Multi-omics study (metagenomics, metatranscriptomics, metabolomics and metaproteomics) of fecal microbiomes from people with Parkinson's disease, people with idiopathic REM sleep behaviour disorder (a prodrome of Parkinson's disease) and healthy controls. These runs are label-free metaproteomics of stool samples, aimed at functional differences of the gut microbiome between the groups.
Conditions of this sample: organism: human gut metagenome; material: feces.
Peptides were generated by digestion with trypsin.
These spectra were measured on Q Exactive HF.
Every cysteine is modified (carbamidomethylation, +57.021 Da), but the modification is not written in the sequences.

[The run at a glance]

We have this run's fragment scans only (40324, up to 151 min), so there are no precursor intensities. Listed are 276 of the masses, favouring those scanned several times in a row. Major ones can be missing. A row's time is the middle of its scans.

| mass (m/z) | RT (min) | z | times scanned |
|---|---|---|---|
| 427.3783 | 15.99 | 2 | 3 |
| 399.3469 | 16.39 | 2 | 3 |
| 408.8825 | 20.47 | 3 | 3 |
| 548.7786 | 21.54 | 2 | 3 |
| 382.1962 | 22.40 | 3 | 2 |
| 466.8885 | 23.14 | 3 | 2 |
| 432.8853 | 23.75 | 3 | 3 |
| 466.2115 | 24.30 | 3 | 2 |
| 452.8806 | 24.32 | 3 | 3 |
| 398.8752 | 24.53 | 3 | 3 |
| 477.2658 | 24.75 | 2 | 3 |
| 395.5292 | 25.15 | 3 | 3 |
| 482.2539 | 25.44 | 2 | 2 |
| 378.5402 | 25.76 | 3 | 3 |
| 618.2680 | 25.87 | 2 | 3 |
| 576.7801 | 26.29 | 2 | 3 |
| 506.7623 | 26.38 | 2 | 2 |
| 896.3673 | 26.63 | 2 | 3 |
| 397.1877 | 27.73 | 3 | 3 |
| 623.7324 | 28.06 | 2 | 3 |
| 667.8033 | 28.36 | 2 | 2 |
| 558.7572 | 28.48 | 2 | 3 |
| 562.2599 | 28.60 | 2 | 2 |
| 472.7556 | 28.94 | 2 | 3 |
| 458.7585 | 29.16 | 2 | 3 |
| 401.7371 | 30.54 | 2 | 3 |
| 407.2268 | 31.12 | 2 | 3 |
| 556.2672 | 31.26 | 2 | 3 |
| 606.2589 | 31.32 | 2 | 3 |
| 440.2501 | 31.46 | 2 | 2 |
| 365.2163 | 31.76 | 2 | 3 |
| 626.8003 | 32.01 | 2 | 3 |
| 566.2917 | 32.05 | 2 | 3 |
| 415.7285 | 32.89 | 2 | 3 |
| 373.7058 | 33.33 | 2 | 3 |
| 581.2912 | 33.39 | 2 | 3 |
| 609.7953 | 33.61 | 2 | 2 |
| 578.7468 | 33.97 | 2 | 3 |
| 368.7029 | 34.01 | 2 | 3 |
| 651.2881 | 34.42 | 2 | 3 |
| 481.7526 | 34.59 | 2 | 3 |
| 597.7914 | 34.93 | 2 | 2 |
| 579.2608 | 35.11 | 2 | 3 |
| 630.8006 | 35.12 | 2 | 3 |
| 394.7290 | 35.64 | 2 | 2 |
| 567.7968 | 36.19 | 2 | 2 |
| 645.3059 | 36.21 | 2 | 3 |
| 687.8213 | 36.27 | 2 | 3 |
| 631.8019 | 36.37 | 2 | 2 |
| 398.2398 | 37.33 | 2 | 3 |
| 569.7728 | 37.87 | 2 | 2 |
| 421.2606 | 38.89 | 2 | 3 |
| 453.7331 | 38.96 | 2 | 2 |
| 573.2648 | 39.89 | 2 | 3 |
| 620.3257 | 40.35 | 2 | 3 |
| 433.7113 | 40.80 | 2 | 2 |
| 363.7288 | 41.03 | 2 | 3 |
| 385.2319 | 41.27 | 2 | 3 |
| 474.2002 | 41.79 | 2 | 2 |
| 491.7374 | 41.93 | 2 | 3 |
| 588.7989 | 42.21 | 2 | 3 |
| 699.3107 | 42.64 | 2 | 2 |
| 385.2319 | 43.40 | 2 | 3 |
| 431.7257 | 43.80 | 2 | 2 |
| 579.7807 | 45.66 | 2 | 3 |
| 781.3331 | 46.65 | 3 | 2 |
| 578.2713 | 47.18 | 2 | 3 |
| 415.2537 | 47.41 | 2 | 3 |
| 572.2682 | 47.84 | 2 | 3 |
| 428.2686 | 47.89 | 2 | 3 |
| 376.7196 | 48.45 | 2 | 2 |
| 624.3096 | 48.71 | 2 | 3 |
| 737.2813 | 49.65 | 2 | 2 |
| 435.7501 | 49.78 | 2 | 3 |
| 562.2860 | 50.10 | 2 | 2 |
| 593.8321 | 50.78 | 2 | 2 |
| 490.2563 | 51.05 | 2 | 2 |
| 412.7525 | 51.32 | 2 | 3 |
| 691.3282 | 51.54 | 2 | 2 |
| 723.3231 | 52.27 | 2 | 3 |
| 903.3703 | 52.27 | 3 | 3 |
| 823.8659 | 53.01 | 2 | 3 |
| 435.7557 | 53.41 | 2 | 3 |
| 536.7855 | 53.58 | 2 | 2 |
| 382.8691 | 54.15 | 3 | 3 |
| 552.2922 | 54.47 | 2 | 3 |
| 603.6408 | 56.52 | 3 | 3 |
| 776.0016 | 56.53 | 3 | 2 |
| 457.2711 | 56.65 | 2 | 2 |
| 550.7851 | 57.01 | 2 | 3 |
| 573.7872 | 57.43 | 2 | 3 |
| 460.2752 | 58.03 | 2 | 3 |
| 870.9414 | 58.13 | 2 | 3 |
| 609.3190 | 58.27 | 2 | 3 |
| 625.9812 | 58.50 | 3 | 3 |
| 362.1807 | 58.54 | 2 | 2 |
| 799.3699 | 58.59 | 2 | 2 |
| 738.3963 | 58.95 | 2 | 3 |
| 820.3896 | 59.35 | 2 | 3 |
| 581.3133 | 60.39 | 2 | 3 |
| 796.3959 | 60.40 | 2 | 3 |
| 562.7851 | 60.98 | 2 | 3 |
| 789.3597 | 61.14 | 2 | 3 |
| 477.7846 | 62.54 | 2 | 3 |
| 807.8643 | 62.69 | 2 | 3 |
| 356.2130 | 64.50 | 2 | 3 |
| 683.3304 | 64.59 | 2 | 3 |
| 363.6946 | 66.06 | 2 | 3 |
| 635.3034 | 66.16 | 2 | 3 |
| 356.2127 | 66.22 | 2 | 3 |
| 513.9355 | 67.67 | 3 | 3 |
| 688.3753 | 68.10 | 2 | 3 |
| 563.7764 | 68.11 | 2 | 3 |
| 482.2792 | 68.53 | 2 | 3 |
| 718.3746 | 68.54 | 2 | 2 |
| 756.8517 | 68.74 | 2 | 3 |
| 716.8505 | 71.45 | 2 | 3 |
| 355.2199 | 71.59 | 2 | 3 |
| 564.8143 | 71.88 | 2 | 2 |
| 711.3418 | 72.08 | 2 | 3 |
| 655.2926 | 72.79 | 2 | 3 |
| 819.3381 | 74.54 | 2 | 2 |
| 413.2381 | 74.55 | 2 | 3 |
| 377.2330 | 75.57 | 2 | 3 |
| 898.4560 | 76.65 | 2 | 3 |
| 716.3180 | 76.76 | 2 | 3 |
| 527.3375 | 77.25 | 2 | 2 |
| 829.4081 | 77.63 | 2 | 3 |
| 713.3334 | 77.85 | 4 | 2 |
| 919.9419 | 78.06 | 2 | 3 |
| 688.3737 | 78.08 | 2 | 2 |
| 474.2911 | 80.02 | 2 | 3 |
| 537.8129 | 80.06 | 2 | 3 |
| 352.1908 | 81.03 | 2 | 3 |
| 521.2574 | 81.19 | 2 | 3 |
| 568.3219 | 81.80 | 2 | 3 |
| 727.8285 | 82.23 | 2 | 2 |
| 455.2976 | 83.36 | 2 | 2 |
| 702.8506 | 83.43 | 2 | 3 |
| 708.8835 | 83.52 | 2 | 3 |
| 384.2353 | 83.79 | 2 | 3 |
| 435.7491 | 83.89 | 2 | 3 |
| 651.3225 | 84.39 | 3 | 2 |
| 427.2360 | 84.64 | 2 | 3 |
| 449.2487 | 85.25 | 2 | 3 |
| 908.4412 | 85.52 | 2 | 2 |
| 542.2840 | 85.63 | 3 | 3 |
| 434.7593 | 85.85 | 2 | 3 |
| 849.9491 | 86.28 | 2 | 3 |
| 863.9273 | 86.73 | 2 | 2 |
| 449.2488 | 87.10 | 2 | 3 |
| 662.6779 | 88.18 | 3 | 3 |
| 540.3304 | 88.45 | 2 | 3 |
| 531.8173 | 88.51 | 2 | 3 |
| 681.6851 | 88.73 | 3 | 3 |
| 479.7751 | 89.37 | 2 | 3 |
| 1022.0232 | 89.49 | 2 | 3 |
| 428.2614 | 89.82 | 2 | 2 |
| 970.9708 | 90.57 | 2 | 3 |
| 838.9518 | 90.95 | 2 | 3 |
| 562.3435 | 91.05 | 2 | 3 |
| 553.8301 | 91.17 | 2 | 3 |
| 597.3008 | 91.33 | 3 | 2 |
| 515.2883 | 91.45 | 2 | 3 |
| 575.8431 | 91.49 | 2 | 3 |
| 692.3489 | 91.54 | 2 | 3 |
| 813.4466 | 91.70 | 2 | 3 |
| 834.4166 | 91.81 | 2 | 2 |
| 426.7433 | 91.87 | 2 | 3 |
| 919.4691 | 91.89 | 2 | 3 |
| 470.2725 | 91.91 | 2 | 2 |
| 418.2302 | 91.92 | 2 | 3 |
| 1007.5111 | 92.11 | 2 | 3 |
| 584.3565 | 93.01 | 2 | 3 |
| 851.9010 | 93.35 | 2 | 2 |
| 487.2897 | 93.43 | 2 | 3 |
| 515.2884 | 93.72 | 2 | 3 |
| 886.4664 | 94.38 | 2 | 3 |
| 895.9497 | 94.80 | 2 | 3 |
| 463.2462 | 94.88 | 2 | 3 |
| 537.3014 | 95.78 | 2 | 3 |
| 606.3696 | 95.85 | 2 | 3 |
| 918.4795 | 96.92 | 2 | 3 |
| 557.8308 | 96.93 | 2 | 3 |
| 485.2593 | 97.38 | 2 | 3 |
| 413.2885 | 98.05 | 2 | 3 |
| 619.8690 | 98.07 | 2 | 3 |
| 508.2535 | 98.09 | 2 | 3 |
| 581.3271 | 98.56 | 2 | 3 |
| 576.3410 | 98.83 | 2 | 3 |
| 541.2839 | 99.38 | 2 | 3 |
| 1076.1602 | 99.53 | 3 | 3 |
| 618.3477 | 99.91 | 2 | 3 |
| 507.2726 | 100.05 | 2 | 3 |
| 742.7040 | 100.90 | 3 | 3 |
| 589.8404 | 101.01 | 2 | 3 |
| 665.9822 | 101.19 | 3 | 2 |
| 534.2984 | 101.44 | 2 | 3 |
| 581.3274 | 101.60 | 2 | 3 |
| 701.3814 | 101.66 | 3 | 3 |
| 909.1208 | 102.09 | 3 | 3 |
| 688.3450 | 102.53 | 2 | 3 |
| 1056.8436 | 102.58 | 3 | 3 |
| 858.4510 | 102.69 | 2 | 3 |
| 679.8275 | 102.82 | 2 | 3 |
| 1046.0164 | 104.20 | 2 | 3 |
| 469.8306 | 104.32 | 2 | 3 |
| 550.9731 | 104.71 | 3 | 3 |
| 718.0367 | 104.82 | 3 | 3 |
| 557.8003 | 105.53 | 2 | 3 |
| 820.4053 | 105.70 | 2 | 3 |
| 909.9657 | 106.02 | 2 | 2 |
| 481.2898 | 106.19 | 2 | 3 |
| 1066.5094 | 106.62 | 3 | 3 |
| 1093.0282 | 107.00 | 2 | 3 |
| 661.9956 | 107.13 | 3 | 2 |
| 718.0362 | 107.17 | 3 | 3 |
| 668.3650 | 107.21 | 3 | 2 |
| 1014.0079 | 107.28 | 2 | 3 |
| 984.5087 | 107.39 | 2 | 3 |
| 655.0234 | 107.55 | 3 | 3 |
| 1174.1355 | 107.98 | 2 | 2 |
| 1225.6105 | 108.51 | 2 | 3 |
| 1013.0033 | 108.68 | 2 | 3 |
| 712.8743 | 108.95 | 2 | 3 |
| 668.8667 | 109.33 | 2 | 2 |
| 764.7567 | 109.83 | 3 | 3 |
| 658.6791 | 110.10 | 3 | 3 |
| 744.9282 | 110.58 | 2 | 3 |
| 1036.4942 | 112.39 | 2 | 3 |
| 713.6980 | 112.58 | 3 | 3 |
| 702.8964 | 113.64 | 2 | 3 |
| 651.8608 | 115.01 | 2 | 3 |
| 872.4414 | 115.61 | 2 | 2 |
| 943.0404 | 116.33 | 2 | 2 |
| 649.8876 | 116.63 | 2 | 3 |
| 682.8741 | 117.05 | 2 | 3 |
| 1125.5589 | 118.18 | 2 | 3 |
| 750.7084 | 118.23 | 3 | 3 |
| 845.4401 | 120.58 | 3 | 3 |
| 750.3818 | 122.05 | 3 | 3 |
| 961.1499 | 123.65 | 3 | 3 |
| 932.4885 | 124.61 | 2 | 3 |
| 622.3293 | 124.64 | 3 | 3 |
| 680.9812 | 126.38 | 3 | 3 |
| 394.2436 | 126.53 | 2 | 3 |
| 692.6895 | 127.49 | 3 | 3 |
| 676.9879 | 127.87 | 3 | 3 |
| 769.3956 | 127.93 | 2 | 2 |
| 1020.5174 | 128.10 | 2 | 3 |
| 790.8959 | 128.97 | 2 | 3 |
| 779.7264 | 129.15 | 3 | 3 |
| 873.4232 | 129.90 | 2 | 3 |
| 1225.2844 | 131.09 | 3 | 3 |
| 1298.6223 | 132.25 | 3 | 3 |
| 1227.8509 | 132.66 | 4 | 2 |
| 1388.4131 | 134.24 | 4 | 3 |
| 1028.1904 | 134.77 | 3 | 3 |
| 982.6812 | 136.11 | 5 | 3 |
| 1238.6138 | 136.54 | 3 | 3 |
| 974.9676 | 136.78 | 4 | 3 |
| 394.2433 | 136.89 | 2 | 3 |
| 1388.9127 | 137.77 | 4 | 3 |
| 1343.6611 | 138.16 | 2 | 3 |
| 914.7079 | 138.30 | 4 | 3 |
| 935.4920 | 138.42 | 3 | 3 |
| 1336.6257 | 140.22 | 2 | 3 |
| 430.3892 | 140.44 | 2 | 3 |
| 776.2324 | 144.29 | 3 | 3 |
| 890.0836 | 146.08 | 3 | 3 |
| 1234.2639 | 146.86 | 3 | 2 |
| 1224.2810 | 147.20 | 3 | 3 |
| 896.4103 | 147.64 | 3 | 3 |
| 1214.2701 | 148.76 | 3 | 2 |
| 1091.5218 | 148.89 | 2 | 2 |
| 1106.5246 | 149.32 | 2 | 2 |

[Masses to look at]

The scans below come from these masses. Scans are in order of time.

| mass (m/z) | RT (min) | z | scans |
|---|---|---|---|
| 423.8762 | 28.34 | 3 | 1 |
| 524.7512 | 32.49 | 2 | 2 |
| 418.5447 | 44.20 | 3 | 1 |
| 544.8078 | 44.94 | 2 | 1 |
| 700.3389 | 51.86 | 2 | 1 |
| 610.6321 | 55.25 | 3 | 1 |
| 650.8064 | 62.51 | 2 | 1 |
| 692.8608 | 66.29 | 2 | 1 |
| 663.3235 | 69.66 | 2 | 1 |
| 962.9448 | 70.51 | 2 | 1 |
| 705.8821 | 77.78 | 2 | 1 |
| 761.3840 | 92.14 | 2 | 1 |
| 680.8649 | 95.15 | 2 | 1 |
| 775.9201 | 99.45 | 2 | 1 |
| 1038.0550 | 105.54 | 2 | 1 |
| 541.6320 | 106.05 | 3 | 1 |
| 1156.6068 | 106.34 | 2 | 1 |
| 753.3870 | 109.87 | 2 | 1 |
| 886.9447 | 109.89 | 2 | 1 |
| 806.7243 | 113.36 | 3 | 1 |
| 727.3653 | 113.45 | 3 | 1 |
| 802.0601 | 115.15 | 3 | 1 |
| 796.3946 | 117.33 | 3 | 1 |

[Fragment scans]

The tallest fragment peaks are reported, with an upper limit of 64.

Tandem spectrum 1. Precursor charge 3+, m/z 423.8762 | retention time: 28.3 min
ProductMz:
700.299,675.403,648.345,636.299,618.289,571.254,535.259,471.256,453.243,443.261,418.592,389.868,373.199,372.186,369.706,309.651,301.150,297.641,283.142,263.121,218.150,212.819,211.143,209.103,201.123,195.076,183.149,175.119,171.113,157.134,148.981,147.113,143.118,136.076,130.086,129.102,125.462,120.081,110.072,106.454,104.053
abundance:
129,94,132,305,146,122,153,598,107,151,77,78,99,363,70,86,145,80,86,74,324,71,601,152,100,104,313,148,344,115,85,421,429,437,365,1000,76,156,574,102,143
Proposed peptides:
1. KGDAVVEM[Oxidation]NYK (confidence 99%)
Annotated peaks:
y1: 147.113
y4: 571.254
y5: 700.299
b3: 301.150
b4: 372.186
b5: 471.256
y1-H2O: 129.102
y1-NH3: 130.086
y5-CH4SO: 636.299
b3-H2O: 283.142
b5-H2O: 453.243
a5: 443.261
imm(M): 104.053
imm(Y): 136.076

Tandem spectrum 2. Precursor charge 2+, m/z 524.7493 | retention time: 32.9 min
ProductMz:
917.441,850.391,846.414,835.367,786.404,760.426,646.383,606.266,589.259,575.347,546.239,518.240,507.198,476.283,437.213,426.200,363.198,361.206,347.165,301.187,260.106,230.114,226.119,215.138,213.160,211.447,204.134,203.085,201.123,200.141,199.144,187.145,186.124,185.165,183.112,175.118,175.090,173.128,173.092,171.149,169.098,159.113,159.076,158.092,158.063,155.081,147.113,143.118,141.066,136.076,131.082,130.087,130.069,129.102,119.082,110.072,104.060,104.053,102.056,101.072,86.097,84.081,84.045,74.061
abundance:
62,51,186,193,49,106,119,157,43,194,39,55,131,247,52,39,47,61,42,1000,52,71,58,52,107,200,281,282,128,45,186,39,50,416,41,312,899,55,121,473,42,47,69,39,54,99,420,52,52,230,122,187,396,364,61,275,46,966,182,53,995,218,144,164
Proposed peptides:
1. MAGGGCTLPGK (confidence 99%)
Annotated peaks:
y1: 147.113
y2: 204.134
y3: 301.187
y9: 846.414
b2: 203.085
b3: 260.106
y1-H2O: 129.102
y1-NH3: 130.087
y2-H2O: 186.124
a2: 175.090
int PG: 155.081
int TL-CO: 187.145
int TL: 215.138
imm(T): 74.061
imm(K-NH3): 84.081
imm(L/I): 86.097
imm(M): 104.053

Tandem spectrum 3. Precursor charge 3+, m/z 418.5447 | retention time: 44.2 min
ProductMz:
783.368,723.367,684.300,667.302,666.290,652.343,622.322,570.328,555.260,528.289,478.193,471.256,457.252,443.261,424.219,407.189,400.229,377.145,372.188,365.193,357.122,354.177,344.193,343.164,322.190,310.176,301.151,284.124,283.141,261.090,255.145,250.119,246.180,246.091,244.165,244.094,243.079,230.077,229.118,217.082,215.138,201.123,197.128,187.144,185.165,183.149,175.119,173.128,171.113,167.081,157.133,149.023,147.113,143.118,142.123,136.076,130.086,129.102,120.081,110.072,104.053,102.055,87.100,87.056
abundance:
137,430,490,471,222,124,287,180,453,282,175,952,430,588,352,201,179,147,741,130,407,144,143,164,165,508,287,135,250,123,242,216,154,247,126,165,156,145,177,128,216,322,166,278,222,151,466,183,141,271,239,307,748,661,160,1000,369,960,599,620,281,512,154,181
Relative to scan 1, this peptide measures about 15.99 Da lighter. Shared peaks include scan 1's b3, b4, b5 and y1. Shifted by that mass: scan 1's y4 to 555.260, y5 to 684.300.
Proposed peptides:
1. KGDAVVEMNYK (confidence 99%)
Annotated peaks:
y1: 147.113
y2: 310.176
y3: 424.219
y4: 555.260
y5: 684.300
y6: 783.368
b3: 301.151
b4: 372.188
b5: 471.256
b6: 570.328
y1-H2O: 129.102
y1-NH3: 130.086
y3-NH3: 407.189
y5-H2O: 666.290
b3-H2O: 283.141
b3-NH3: 284.124
b4-H2O: 354.177
a4: 344.193
a5: 443.261
int GDA: 244.094
int GDAV: 343.164
imm(N): 87.056
imm(E): 102.055
imm(M): 104.053
imm(Y): 136.076

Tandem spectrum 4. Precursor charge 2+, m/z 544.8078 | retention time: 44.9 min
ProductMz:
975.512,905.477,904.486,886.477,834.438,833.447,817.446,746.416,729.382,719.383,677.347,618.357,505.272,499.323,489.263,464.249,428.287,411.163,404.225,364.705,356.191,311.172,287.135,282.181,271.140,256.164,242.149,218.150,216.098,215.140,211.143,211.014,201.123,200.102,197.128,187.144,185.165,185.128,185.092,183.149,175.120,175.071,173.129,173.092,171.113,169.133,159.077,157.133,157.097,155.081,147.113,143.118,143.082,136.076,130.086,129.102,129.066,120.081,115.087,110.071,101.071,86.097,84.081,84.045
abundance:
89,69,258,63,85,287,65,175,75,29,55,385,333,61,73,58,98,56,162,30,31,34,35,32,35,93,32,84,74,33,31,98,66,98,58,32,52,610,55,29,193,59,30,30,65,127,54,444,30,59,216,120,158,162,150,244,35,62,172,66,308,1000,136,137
Proposed peptides:
1. LAASQLTGTAR (confidence 99%)
Annotated peaks:
y1: 175.120
y4: 404.225
y5: 505.272
y6: 618.357
y7: 746.416
y8: 833.447
y9: 904.486
y10: 975.512
b2: 185.128
b3: 256.164
y7-NH3: 729.382
y7-H2O²⁺: 364.705
y9-H2O: 886.477
a2: 157.133
int AA-CO: 115.087
int AA: 143.082
int TA-H2O: 155.081
int AS: 159.077
int TA: 173.092
int LT-CO: 187.144
int LT-H2O: 197.128
int LT: 215.140
int SQ: 216.098
int QL: 242.149
int ASQ: 287.135
imm(Q-NH3): 84.045
imm(L/I): 86.097
imm(Q): 101.071
y8 iso1: 834.438
y9 iso1: 905.477

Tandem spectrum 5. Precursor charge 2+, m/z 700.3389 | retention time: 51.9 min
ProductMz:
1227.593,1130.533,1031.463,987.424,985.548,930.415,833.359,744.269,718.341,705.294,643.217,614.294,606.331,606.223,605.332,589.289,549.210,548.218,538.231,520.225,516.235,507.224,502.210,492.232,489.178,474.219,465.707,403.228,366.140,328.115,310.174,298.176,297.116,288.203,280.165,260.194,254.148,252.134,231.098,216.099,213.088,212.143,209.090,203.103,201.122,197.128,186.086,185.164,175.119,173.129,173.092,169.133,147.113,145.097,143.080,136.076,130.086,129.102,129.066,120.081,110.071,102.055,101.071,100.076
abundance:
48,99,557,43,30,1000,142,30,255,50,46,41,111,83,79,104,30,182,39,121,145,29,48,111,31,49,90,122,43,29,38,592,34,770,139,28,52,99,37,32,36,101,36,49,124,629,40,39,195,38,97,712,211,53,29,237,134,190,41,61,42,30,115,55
Proposed peptides:
1. ATPVTPDEADDIR (confidence 99%)
Annotated peaks:
y1: 175.119
y2: 288.203
y3: 403.228
y5: 589.289
y6: 718.341
y7: 833.359
y8: 930.415
y8²⁺: 465.707
y9: 1031.463
y9²⁺: 516.235
y10: 1130.533
y11: 1227.593
y11²⁺: 614.294
b2: 173.092
y9-H2O²⁺: 507.224
b3-H2O: 252.134
a2: 145.097
int PV-CO: 169.133
int VT-CO: 173.129
int PV: 197.128
int VT: 201.122
int PD: 213.088
int TPV-H2O: 280.165
int TPV: 298.176
int PDEADD: 643.217
imm(E): 102.055

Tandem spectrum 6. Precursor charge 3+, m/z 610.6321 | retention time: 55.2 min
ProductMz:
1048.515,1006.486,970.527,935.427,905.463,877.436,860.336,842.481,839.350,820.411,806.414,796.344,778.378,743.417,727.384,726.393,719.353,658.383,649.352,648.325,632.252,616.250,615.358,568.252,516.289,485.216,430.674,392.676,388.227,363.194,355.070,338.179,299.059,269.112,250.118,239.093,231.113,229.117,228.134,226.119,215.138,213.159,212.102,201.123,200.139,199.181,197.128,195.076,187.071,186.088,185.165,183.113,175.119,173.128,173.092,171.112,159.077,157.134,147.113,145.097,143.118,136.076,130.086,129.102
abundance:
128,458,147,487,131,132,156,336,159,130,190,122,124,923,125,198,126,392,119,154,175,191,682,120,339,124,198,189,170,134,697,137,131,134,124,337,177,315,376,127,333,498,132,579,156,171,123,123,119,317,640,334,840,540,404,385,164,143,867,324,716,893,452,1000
Proposed peptides:
1. TVHM[Oxidation]M[Oxidation]PMQVQVQVNR (confidence 50%)
2. TVHM[Oxidation]MPM[Oxidation]QVQVQVNR (confidence 40%)
3. TVHMM[Oxidation]PM[Oxidation]QVQVQVNR (confidence 5%)
The site of the modification is ambiguous.
Annotated peaks for the first candidate:
y1: 175.119
y3: 388.227
y4: 516.289
y5: 615.358
y6: 743.417
y7: 842.481
y8: 970.527
b2: 201.123
b3: 338.179
b4: 485.216
b5: 632.252
b7: 860.336
b7²⁺: 430.674
y6-NH3: 726.393
b2-H2O: 183.113
b5-CH4SO: 568.252
b7-CH4SO: 796.344
a2: 173.128
y6-NH3 iso1: 727.384

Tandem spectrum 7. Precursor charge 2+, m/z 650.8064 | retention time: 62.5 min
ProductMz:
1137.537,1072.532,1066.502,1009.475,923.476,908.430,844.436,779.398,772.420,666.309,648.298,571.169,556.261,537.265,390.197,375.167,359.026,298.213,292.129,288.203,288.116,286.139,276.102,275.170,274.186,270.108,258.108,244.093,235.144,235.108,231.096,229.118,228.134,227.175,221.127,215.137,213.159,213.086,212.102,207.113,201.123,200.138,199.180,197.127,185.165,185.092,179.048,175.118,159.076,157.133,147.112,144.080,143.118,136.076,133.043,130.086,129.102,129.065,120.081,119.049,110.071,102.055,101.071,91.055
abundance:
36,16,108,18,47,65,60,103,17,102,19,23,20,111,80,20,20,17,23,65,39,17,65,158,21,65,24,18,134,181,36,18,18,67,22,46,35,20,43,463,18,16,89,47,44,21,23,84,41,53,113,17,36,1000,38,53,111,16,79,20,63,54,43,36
Proposed peptides:
1. YAGTELEFDGAK (confidence 99%)
Annotated peaks:
y1: 147.112
y3: 275.170
y4: 390.197
y5: 537.265
y6: 666.309
y7: 779.398
y8: 908.430
y9: 1009.475
y10: 1066.502
y11: 1137.537
b2: 235.108
b3: 292.129
y1-H2O: 129.102
y1-NH3: 130.086
y2-H2O: 200.138
y2-NH3: 201.123
y6-H2O: 648.298
b4-H2O: 375.167
a2: 207.113
int AG-CO: 101.071
int AG: 129.065
int GT: 159.076
int TE-H2O: 213.086
int TE: 231.096
int DGA: 244.093
int GTE-H2O: 270.108
int GTE: 288.116
imm(E): 102.055
imm(F): 120.081
imm(Y): 136.076

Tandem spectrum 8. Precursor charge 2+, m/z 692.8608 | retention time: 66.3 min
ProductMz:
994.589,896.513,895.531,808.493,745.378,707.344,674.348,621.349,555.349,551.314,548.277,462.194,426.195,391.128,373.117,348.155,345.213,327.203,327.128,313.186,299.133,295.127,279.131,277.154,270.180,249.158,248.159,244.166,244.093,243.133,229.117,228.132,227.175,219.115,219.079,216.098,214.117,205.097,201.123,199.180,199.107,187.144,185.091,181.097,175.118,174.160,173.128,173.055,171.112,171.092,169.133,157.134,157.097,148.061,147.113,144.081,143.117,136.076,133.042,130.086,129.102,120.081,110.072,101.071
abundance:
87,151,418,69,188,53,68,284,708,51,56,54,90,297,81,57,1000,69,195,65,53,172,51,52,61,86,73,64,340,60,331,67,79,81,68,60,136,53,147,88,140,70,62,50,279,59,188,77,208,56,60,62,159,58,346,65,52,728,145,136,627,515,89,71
Proposed peptides:
1. N[Deamidated]GAM[Oxidation]VSGPVPLPTK (confidence 98%)
Annotated peaks:
y1: 147.113
y2: 248.159
y3: 345.213
y5: 555.349
y8: 808.493
y9: 895.531
y10: 994.589
b2: 173.055
b3: 244.093
b4: 391.128
y1-H2O: 129.102
y1-NH3: 130.086
y3-H2O: 327.203
b4-CH4SO: 327.128
b4-H2O: 373.117
b5-CH4SO: 426.195
a3: 216.098

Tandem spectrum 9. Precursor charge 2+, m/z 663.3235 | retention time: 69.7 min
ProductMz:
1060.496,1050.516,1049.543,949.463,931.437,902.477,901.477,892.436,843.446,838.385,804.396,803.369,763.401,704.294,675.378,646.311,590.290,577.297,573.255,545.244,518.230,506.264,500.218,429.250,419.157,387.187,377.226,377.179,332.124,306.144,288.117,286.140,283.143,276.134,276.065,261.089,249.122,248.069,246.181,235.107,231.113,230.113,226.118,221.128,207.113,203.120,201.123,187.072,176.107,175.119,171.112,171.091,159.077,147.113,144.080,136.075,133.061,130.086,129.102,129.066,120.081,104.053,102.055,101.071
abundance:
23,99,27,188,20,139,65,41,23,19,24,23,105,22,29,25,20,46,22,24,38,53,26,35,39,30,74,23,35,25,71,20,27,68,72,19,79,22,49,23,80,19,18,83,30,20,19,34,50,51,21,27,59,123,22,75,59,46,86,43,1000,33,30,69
Proposed peptides:
1. GAFTGEVSAEMVK (confidence 99%)
Annotated peaks:
y1: 147.113
y2: 246.181
y3: 377.226
y4: 506.264
y5: 577.297
y7: 763.401
y8: 892.436
y10: 1050.516
b2: 129.066
b3: 276.134
b4: 377.179
y1-H2O: 129.102
y1-NH3: 130.086
y11-H2O²⁺: 590.290
a2: 101.071
int TG: 159.077
int GE: 187.072
int MV-CO: 203.120
int FT-CO: 221.128
int MV: 231.113
int FT: 249.122
int EM: 261.089
int GEV: 286.140
int TGE: 288.117
int FTG: 306.144
int AEM: 332.124
int TGEV: 387.187
int SAEM: 419.157
imm(E): 102.055
imm(M): 104.053
imm(F): 120.081

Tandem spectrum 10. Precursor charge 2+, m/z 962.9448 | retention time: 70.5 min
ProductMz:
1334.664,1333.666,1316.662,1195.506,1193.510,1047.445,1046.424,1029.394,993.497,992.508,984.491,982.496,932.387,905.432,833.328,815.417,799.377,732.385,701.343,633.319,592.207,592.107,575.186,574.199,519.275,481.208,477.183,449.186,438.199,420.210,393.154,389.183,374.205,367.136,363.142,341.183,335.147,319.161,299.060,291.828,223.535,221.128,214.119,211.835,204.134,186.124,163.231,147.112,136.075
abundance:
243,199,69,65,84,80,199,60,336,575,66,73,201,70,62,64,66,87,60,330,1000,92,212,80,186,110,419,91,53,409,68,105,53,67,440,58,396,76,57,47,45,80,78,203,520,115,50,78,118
Proposed peptides: unidentified

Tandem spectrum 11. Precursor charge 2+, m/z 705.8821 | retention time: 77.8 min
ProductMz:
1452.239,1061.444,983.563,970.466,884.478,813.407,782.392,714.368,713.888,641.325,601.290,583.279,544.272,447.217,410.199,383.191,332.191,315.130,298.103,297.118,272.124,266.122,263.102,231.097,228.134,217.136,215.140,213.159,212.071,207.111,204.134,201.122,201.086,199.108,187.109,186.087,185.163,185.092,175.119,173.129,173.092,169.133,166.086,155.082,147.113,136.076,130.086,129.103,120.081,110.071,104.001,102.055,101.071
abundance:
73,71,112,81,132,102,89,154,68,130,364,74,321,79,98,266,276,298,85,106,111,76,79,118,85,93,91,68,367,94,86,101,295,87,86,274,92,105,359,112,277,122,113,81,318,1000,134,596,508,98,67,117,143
Proposed peptides:
1. QGEIVGLLGPN[Deamidated]GAGK (confidence 99%)
Annotated peaks:
y1: 147.113
y2: 204.134
y4: 332.191
y5: 447.217
y6: 544.272
y7: 601.290
y8: 714.368
y10: 884.478
y11: 983.563
b2: 186.087
b3: 315.130
y1-H2O: 129.103
y1-NH3: 130.086
y2-NH3: 187.109
b3-H2O: 297.118
b3-NH3: 298.103
b4-H2O: 410.199
a1: 101.071
int LGPN[Deamidated]: 383.191
imm(E): 102.055

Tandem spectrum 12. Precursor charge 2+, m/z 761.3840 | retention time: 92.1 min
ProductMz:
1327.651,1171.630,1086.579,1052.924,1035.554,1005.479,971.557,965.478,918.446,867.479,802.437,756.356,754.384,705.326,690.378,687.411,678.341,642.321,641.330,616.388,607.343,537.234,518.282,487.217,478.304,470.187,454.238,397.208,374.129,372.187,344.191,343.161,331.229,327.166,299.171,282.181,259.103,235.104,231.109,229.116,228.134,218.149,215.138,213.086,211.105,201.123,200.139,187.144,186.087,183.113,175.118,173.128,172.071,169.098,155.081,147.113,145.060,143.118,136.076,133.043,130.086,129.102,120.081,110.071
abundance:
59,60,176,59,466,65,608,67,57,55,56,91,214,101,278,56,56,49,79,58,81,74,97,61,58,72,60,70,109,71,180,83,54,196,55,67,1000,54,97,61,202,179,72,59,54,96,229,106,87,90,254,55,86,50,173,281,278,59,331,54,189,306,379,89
Proposed peptides:
1. SGNIDPAIM[Oxidation]EFIAK (confidence 99%)
Annotated peaks:
y1: 147.113
y2: 218.149
y3: 331.229
y4: 478.304
y5: 607.343
y6: 754.384
y9: 1035.554
y9²⁺: 518.282
b2: 145.060
b3: 259.103
b4: 372.187
b5: 487.217
y1-H2O: 129.102
y1-NH3: 130.086
y2-H2O: 200.139
y2-NH3: 201.123
y6-CH4SO: 690.378
y9-CH4SO: 971.557
y10-CH4SO: 1086.579
b5-NH3: 470.187
a3: 231.109
a4: 344.191
int PA: 169.098
int GN: 172.071
int DP: 213.086
int NI: 228.134
int ID: 229.116
int PAI: 282.181
int NID: 343.161
int IDPA: 397.208
int IM[Oxidation]EF: 537.234
int PAIM[Oxidation]EF: 705.326
imm(F): 120.081

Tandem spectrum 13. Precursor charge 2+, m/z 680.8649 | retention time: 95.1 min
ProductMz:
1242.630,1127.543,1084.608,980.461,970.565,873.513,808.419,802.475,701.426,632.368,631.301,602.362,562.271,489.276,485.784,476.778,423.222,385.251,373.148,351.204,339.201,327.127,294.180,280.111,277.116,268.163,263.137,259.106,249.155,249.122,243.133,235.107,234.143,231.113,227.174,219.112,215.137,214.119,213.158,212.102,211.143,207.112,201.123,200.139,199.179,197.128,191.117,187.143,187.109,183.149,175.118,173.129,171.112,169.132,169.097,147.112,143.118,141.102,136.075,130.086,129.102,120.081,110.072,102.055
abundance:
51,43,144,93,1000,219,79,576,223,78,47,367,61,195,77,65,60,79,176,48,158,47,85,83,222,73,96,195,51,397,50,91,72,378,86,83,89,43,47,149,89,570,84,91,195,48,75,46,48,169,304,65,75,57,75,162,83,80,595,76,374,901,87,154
Proposed peptides:
1. EFNPATVINLSR (confidence 99%)
Annotated peaks:
y1: 175.118
y4: 489.276
y5: 602.362
y6: 701.426
y7: 802.475
y8: 873.513
y9: 970.565
y9²⁺: 485.784
y10: 1084.608
b2: 277.116
y9-H2O²⁺: 476.778
b2-H2O: 259.106
b3-H2O: 373.148
a1: 102.055
a2: 249.122
int PA-CO: 141.102
int PA: 169.097
int TV-CO: 173.129
int TV: 201.123
int NP: 212.102
int VI: 213.158
imm(F): 120.081

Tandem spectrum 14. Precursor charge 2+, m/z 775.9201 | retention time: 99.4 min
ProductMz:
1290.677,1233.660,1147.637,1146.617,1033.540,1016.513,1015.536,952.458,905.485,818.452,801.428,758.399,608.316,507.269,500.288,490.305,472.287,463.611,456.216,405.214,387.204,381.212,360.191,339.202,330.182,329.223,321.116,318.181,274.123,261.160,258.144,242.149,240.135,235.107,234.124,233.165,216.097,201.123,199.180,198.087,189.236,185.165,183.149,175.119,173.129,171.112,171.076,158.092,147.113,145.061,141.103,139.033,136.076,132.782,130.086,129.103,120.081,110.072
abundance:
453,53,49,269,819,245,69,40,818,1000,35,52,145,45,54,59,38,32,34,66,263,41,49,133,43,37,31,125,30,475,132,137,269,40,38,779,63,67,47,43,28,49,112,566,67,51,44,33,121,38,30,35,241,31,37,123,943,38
Proposed peptides:
1. FLGSIQSPITNFAR (confidence 99%)
Annotated peaks:
y1: 175.119
y4: 507.269
y5: 608.316
y7: 818.452
y8: 905.485
y9: 1033.540
y10: 1146.617
y11: 1233.660
y12: 1290.677
b2: 261.160
b3: 318.181
b4: 405.214
y1-NH3: 158.092
y7-NH3: 801.428
y9-H2O: 1015.536
y9-NH3: 1016.513
b4-H2O: 387.204
b5-H2O: 500.288
a2: 233.165
int GS: 145.061
int LG: 171.112
int SI-CO: 173.129
int QS-H2O: 198.087
int SI: 201.123
int QS: 216.097
int LGS-H2O: 240.135
int IQ: 242.149
int LGS: 258.144
imm(F): 120.081
y10 iso1: 1147.637

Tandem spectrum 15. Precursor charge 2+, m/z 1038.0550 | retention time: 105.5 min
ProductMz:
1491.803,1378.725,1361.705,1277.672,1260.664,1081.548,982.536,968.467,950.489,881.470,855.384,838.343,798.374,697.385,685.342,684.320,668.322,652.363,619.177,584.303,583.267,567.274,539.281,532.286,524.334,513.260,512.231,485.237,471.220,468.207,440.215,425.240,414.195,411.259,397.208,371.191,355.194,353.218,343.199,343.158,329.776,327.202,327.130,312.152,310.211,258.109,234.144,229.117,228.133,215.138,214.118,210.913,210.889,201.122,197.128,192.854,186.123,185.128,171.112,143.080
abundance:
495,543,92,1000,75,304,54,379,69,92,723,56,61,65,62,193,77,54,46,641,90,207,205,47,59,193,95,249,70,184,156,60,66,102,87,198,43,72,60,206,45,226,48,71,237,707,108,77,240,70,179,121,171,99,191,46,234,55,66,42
Proposed peptides:
1. AADLNVITPVLIGNTADYSK (confidence 99%)
Annotated peaks:
y2: 234.144
y3: 397.208
y4: 512.231
y5: 583.267
y6: 684.320
y7: 798.374
y8: 855.384
y9: 968.467
y10: 1081.548
y12: 1277.672
y13: 1378.725
y14: 1491.803
b2: 143.080
b3: 258.109
b4: 371.191
b5: 485.237
b6: 584.303
b7: 697.385
y8-NH3: 838.343
y12-NH3: 1260.664
y13-NH3: 1361.705
b5-NH3: 468.207
b6-NH3: 567.274
a4: 343.199
int IG: 171.112
int NV-CO: 186.123
int PV: 197.128
int DL-CO: 201.122
int NV: 214.118
int IT: 215.138
int LN: 228.133
int DL: 229.117
int PVL: 310.211
int LNV: 327.202
int DLN: 343.158
int VITP: 411.259
int ADLN: 414.195

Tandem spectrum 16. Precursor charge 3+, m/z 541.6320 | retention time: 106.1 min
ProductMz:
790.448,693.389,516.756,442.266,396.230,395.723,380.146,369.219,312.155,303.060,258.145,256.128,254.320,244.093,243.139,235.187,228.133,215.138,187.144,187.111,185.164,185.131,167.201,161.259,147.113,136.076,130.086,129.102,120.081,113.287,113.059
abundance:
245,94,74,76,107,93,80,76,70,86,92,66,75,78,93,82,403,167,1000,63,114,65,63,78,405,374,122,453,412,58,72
Proposed peptides: no peptide assigned

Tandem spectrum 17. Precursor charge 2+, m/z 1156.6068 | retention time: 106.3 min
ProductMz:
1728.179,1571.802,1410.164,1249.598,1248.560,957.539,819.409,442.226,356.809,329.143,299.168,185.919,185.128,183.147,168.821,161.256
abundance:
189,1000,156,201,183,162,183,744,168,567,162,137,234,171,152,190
Proposed peptides:
1. LAEQINAPIIAADATSVEDLEK selected as M+1 (confidence 60%)
2. another sequence or form (confidence 40%)
Annotated peaks:
y7: 819.409
y12: 1248.560
y15: 1571.802
b2: 185.128
b4: 442.226
int INA: 299.168
int AEQ: 329.143

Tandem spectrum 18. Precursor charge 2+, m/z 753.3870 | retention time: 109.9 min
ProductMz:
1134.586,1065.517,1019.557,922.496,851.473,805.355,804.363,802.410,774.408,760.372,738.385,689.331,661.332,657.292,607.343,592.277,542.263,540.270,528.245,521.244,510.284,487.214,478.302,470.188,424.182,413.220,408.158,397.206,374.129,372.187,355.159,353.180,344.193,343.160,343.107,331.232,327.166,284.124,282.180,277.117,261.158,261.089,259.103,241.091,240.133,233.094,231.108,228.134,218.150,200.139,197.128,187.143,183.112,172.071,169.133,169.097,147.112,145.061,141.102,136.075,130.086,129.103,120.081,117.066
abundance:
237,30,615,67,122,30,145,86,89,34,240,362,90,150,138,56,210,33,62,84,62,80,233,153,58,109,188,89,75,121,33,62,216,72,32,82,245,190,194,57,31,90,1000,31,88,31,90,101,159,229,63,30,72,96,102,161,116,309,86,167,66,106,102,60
Compared with scan 12, the neutral mass is about 15.99 Da lighter. Shared peaks include that scan's b3, b4, b5, y1, y2, y3, y4 and y5. Moved by the same mass, divided by the ion's charge: that scan's y6 to 738.385, y9 to 1019.557, y9²⁺ to 510.284.
Proposed peptides:
1. SGNIDPAIMEFIAK (confidence 99%)
Annotated peaks:
y1: 147.112
y2: 218.150
y3: 331.232
y4: 478.302
y5: 607.343
y6: 738.385
y7: 851.473
y9: 1019.557
y9²⁺: 510.284
y10: 1134.586
b2: 145.061
b3: 259.103
b4: 372.187
b5: 487.214
y1-H2O: 129.103
y1-NH3: 130.086
y2-H2O: 200.139
b3-H2O: 241.091
b4-NH3: 355.159
b5-NH3: 470.188
a2: 117.066
a3: 231.108
a4: 344.193
int PA-CO: 141.102
int PA: 169.097
int GN: 172.071
int NI: 228.134
int ME-CO: 233.094
int ME: 261.089
int FI: 261.158
int EF: 277.117
int PAI: 282.180
int DPA: 284.124
int NID: 343.160
int IDPA: 397.206
int MEF: 408.158
int PAIM: 413.220
int IMEF: 521.244
int PAIME: 542.263
int PAIMEF: 689.331
imm(F): 120.081

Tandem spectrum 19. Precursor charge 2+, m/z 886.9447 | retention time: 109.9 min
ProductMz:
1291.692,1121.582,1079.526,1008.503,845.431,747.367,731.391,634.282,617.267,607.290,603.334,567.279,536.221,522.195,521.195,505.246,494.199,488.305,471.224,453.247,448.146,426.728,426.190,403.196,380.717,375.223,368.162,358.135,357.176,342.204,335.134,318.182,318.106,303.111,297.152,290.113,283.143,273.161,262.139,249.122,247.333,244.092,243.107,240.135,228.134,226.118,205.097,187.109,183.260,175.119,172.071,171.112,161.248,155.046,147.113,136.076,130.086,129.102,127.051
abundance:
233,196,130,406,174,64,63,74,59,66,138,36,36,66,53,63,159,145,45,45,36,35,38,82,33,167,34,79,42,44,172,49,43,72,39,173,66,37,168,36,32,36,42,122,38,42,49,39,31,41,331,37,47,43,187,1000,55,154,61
Proposed peptides:
1. GNYFGLIYNQDLLDK (confidence 99%)
Annotated peaks:
y1: 147.113
y2: 262.139
y3: 375.223
y4: 488.305
y5: 603.334
y6: 731.391
y7: 845.431
y8: 1008.503
y9: 1121.582
y11: 1291.692
b2: 172.071
b3: 335.134
y1-H2O: 129.102
y1-NH3: 130.086
b2-NH3: 155.046
b3-NH3: 318.106
b5-NH3: 522.195
int GL: 171.112
int FG: 205.097
int NQ: 243.107
int QD: 244.092
int FGL: 318.182
int DLL: 342.204
int QDL: 357.176
int NQD: 358.135
int YFG: 368.162
int NQDL: 471.224
int YNQD: 521.195
imm(Y): 136.076

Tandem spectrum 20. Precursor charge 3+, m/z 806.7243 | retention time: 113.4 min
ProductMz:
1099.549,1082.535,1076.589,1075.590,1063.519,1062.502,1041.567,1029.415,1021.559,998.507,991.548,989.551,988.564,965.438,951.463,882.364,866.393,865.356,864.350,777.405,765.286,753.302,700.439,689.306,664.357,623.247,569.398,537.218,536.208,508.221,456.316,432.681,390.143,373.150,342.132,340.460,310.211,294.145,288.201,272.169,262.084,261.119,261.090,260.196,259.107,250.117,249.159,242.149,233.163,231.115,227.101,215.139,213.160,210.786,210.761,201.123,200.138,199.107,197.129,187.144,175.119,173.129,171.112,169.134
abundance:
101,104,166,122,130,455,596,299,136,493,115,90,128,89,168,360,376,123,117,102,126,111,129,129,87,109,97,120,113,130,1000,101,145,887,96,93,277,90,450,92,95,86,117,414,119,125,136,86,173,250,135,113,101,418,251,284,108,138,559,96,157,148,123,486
Proposed peptides:
1. M[Oxidation]NQYETVFILTPVLSDEQM[Oxidation]K (confidence 90%)
Annotated peaks:
y2: 294.145
y6: 753.302
y7: 866.393
y8: 965.438
y9: 1062.502
b2: 262.084
b3: 390.143
b7: 882.364
b8: 1029.415
y6-CH4SO: 689.306
y9-CH4SO: 998.507
y10-CH4SO: 1099.549
b6-H2O: 765.286
b7-H2O: 864.350
b7-NH3: 865.356
y9 iso1: 1063.519

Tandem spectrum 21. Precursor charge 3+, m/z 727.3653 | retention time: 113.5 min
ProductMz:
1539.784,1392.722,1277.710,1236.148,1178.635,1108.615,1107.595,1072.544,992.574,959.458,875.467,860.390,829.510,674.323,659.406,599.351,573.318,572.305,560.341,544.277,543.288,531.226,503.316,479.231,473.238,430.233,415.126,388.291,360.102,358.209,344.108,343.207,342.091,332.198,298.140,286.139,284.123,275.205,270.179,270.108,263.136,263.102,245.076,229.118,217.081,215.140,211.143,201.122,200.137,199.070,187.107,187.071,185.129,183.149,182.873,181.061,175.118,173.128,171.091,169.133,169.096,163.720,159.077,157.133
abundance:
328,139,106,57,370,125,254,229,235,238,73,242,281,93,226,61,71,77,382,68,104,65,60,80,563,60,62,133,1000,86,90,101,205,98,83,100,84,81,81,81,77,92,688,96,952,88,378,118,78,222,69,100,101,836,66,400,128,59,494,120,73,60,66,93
Proposed peptides:
1. DEDAPIFDVADYGLVGDLKK (confidence 99%)
Annotated peaks:
y2: 275.205
y3: 388.291
y4: 503.316
y5: 560.341
y6: 659.406
y8: 829.510
y9: 992.574
y10: 1107.595
y11: 1178.635
y12: 1277.710
y13: 1392.722
y14: 1539.784
y16²⁺: 875.467
b2: 245.076
b3: 360.102
b3-H2O: 342.091
a2: 217.081
int DA-CO: 159.077
int AP: 169.096
int PI-CO: 183.149
int DA: 187.071
int DL-CO: 201.122
int PI: 211.143
int DL: 229.118
int FD: 263.102
int GLV: 270.179
int DAP: 284.123
int DVA: 286.139
int PIF: 358.209
int PIFD: 473.238
int PIFDV: 572.305
y10 iso1: 1108.615

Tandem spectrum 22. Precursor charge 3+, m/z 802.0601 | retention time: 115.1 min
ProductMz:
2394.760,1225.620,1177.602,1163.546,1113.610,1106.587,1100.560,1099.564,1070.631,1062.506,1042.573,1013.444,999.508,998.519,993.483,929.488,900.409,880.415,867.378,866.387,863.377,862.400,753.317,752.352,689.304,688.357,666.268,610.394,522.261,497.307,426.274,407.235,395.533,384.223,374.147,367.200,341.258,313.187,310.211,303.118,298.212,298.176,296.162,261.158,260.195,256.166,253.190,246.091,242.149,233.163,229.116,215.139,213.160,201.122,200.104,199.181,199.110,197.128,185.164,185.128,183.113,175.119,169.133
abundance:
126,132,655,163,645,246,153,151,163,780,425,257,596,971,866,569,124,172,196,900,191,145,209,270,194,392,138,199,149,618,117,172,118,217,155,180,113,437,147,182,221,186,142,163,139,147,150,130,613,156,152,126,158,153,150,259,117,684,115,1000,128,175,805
Proposed peptides:
1. MNQYETVFILTPVLSDEQM[Oxidation]K selected as M+2 (confidence 90%)
Annotated peaks:
y6: 753.317
y9: 1062.506
y10: 1163.546
b2: 246.091
b3: 374.147
b5: 666.268
b7: 866.387
b8: 1013.444
y6-CH4SO: 689.304
y9-CH4SO: 998.519
y10-CH4SO: 1099.564
b7 iso1: 867.378
y9-CH4SO iso1: 999.508
y10-CH4SO iso1: 1100.560

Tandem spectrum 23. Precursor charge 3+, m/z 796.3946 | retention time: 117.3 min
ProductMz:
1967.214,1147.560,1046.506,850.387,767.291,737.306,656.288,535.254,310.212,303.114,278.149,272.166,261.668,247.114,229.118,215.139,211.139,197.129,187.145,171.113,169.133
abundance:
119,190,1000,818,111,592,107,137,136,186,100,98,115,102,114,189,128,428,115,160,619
Proposed peptides:
1. MNQYETVFILTPVLSDEQMK selected as M+1 (confidence 90%)
Annotated peaks:
y2: 278.149
y4: 535.254
y6: 737.306
y7: 850.387
y9: 1046.506
y10: 1147.560
b6: 767.291
int PV-CO: 169.133
int LT-CO: 187.145
int PV: 197.129
int LT: 215.139
int PVL: 310.212

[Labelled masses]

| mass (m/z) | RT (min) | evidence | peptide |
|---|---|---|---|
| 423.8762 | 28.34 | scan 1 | KGDAVVEM[Oxidation]NYK |
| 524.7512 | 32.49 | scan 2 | MAGGGCTLPGK |
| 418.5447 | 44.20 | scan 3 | KGDAVVEMNYK |
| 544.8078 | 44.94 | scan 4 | LAASQLTGTAR |
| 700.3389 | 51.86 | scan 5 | ATPVTPDEADDIR |
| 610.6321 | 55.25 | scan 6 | TVHM[Oxidation]M[Oxidation]PMQVQVQVNR (site uncertain) |
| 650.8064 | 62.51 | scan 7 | YAGTELEFDGAK |
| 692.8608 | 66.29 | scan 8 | N[Deamidated]GAM[Oxidation]VSGPVPLPTK |
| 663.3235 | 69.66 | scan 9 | GAFTGEVSAEMVK |
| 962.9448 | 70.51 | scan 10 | unassigned |
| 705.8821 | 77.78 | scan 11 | QGEIVGLLGPN[Deamidated]GAGK |
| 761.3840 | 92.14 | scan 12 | SGNIDPAIM[Oxidation]EFIAK |
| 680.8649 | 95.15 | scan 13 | EFNPATVINLSR |
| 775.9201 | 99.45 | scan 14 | FLGSIQSPITNFAR |
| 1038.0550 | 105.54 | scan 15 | AADLNVITPVLIGNTADYSK |
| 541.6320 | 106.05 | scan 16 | unassigned |
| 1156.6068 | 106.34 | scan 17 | LAEQINAPIIAADATSVEDLEK selected as M+1 (uncertain) |
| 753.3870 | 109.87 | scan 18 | SGNIDPAIMEFIAK |
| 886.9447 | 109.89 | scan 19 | GNYFGLIYNQDLLDK |
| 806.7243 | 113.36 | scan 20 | M[Oxidation]NQYETVFILTPVLSDEQM[Oxidation]K |
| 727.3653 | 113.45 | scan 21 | DEDAPIFDVADYGLVGDLKK |
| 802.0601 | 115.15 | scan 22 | MNQYETVFILTPVLSDEQM[Oxidation]K selected as M+2 |
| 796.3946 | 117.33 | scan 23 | MNQYETVFILTPVLSDEQMK selected as M+1 |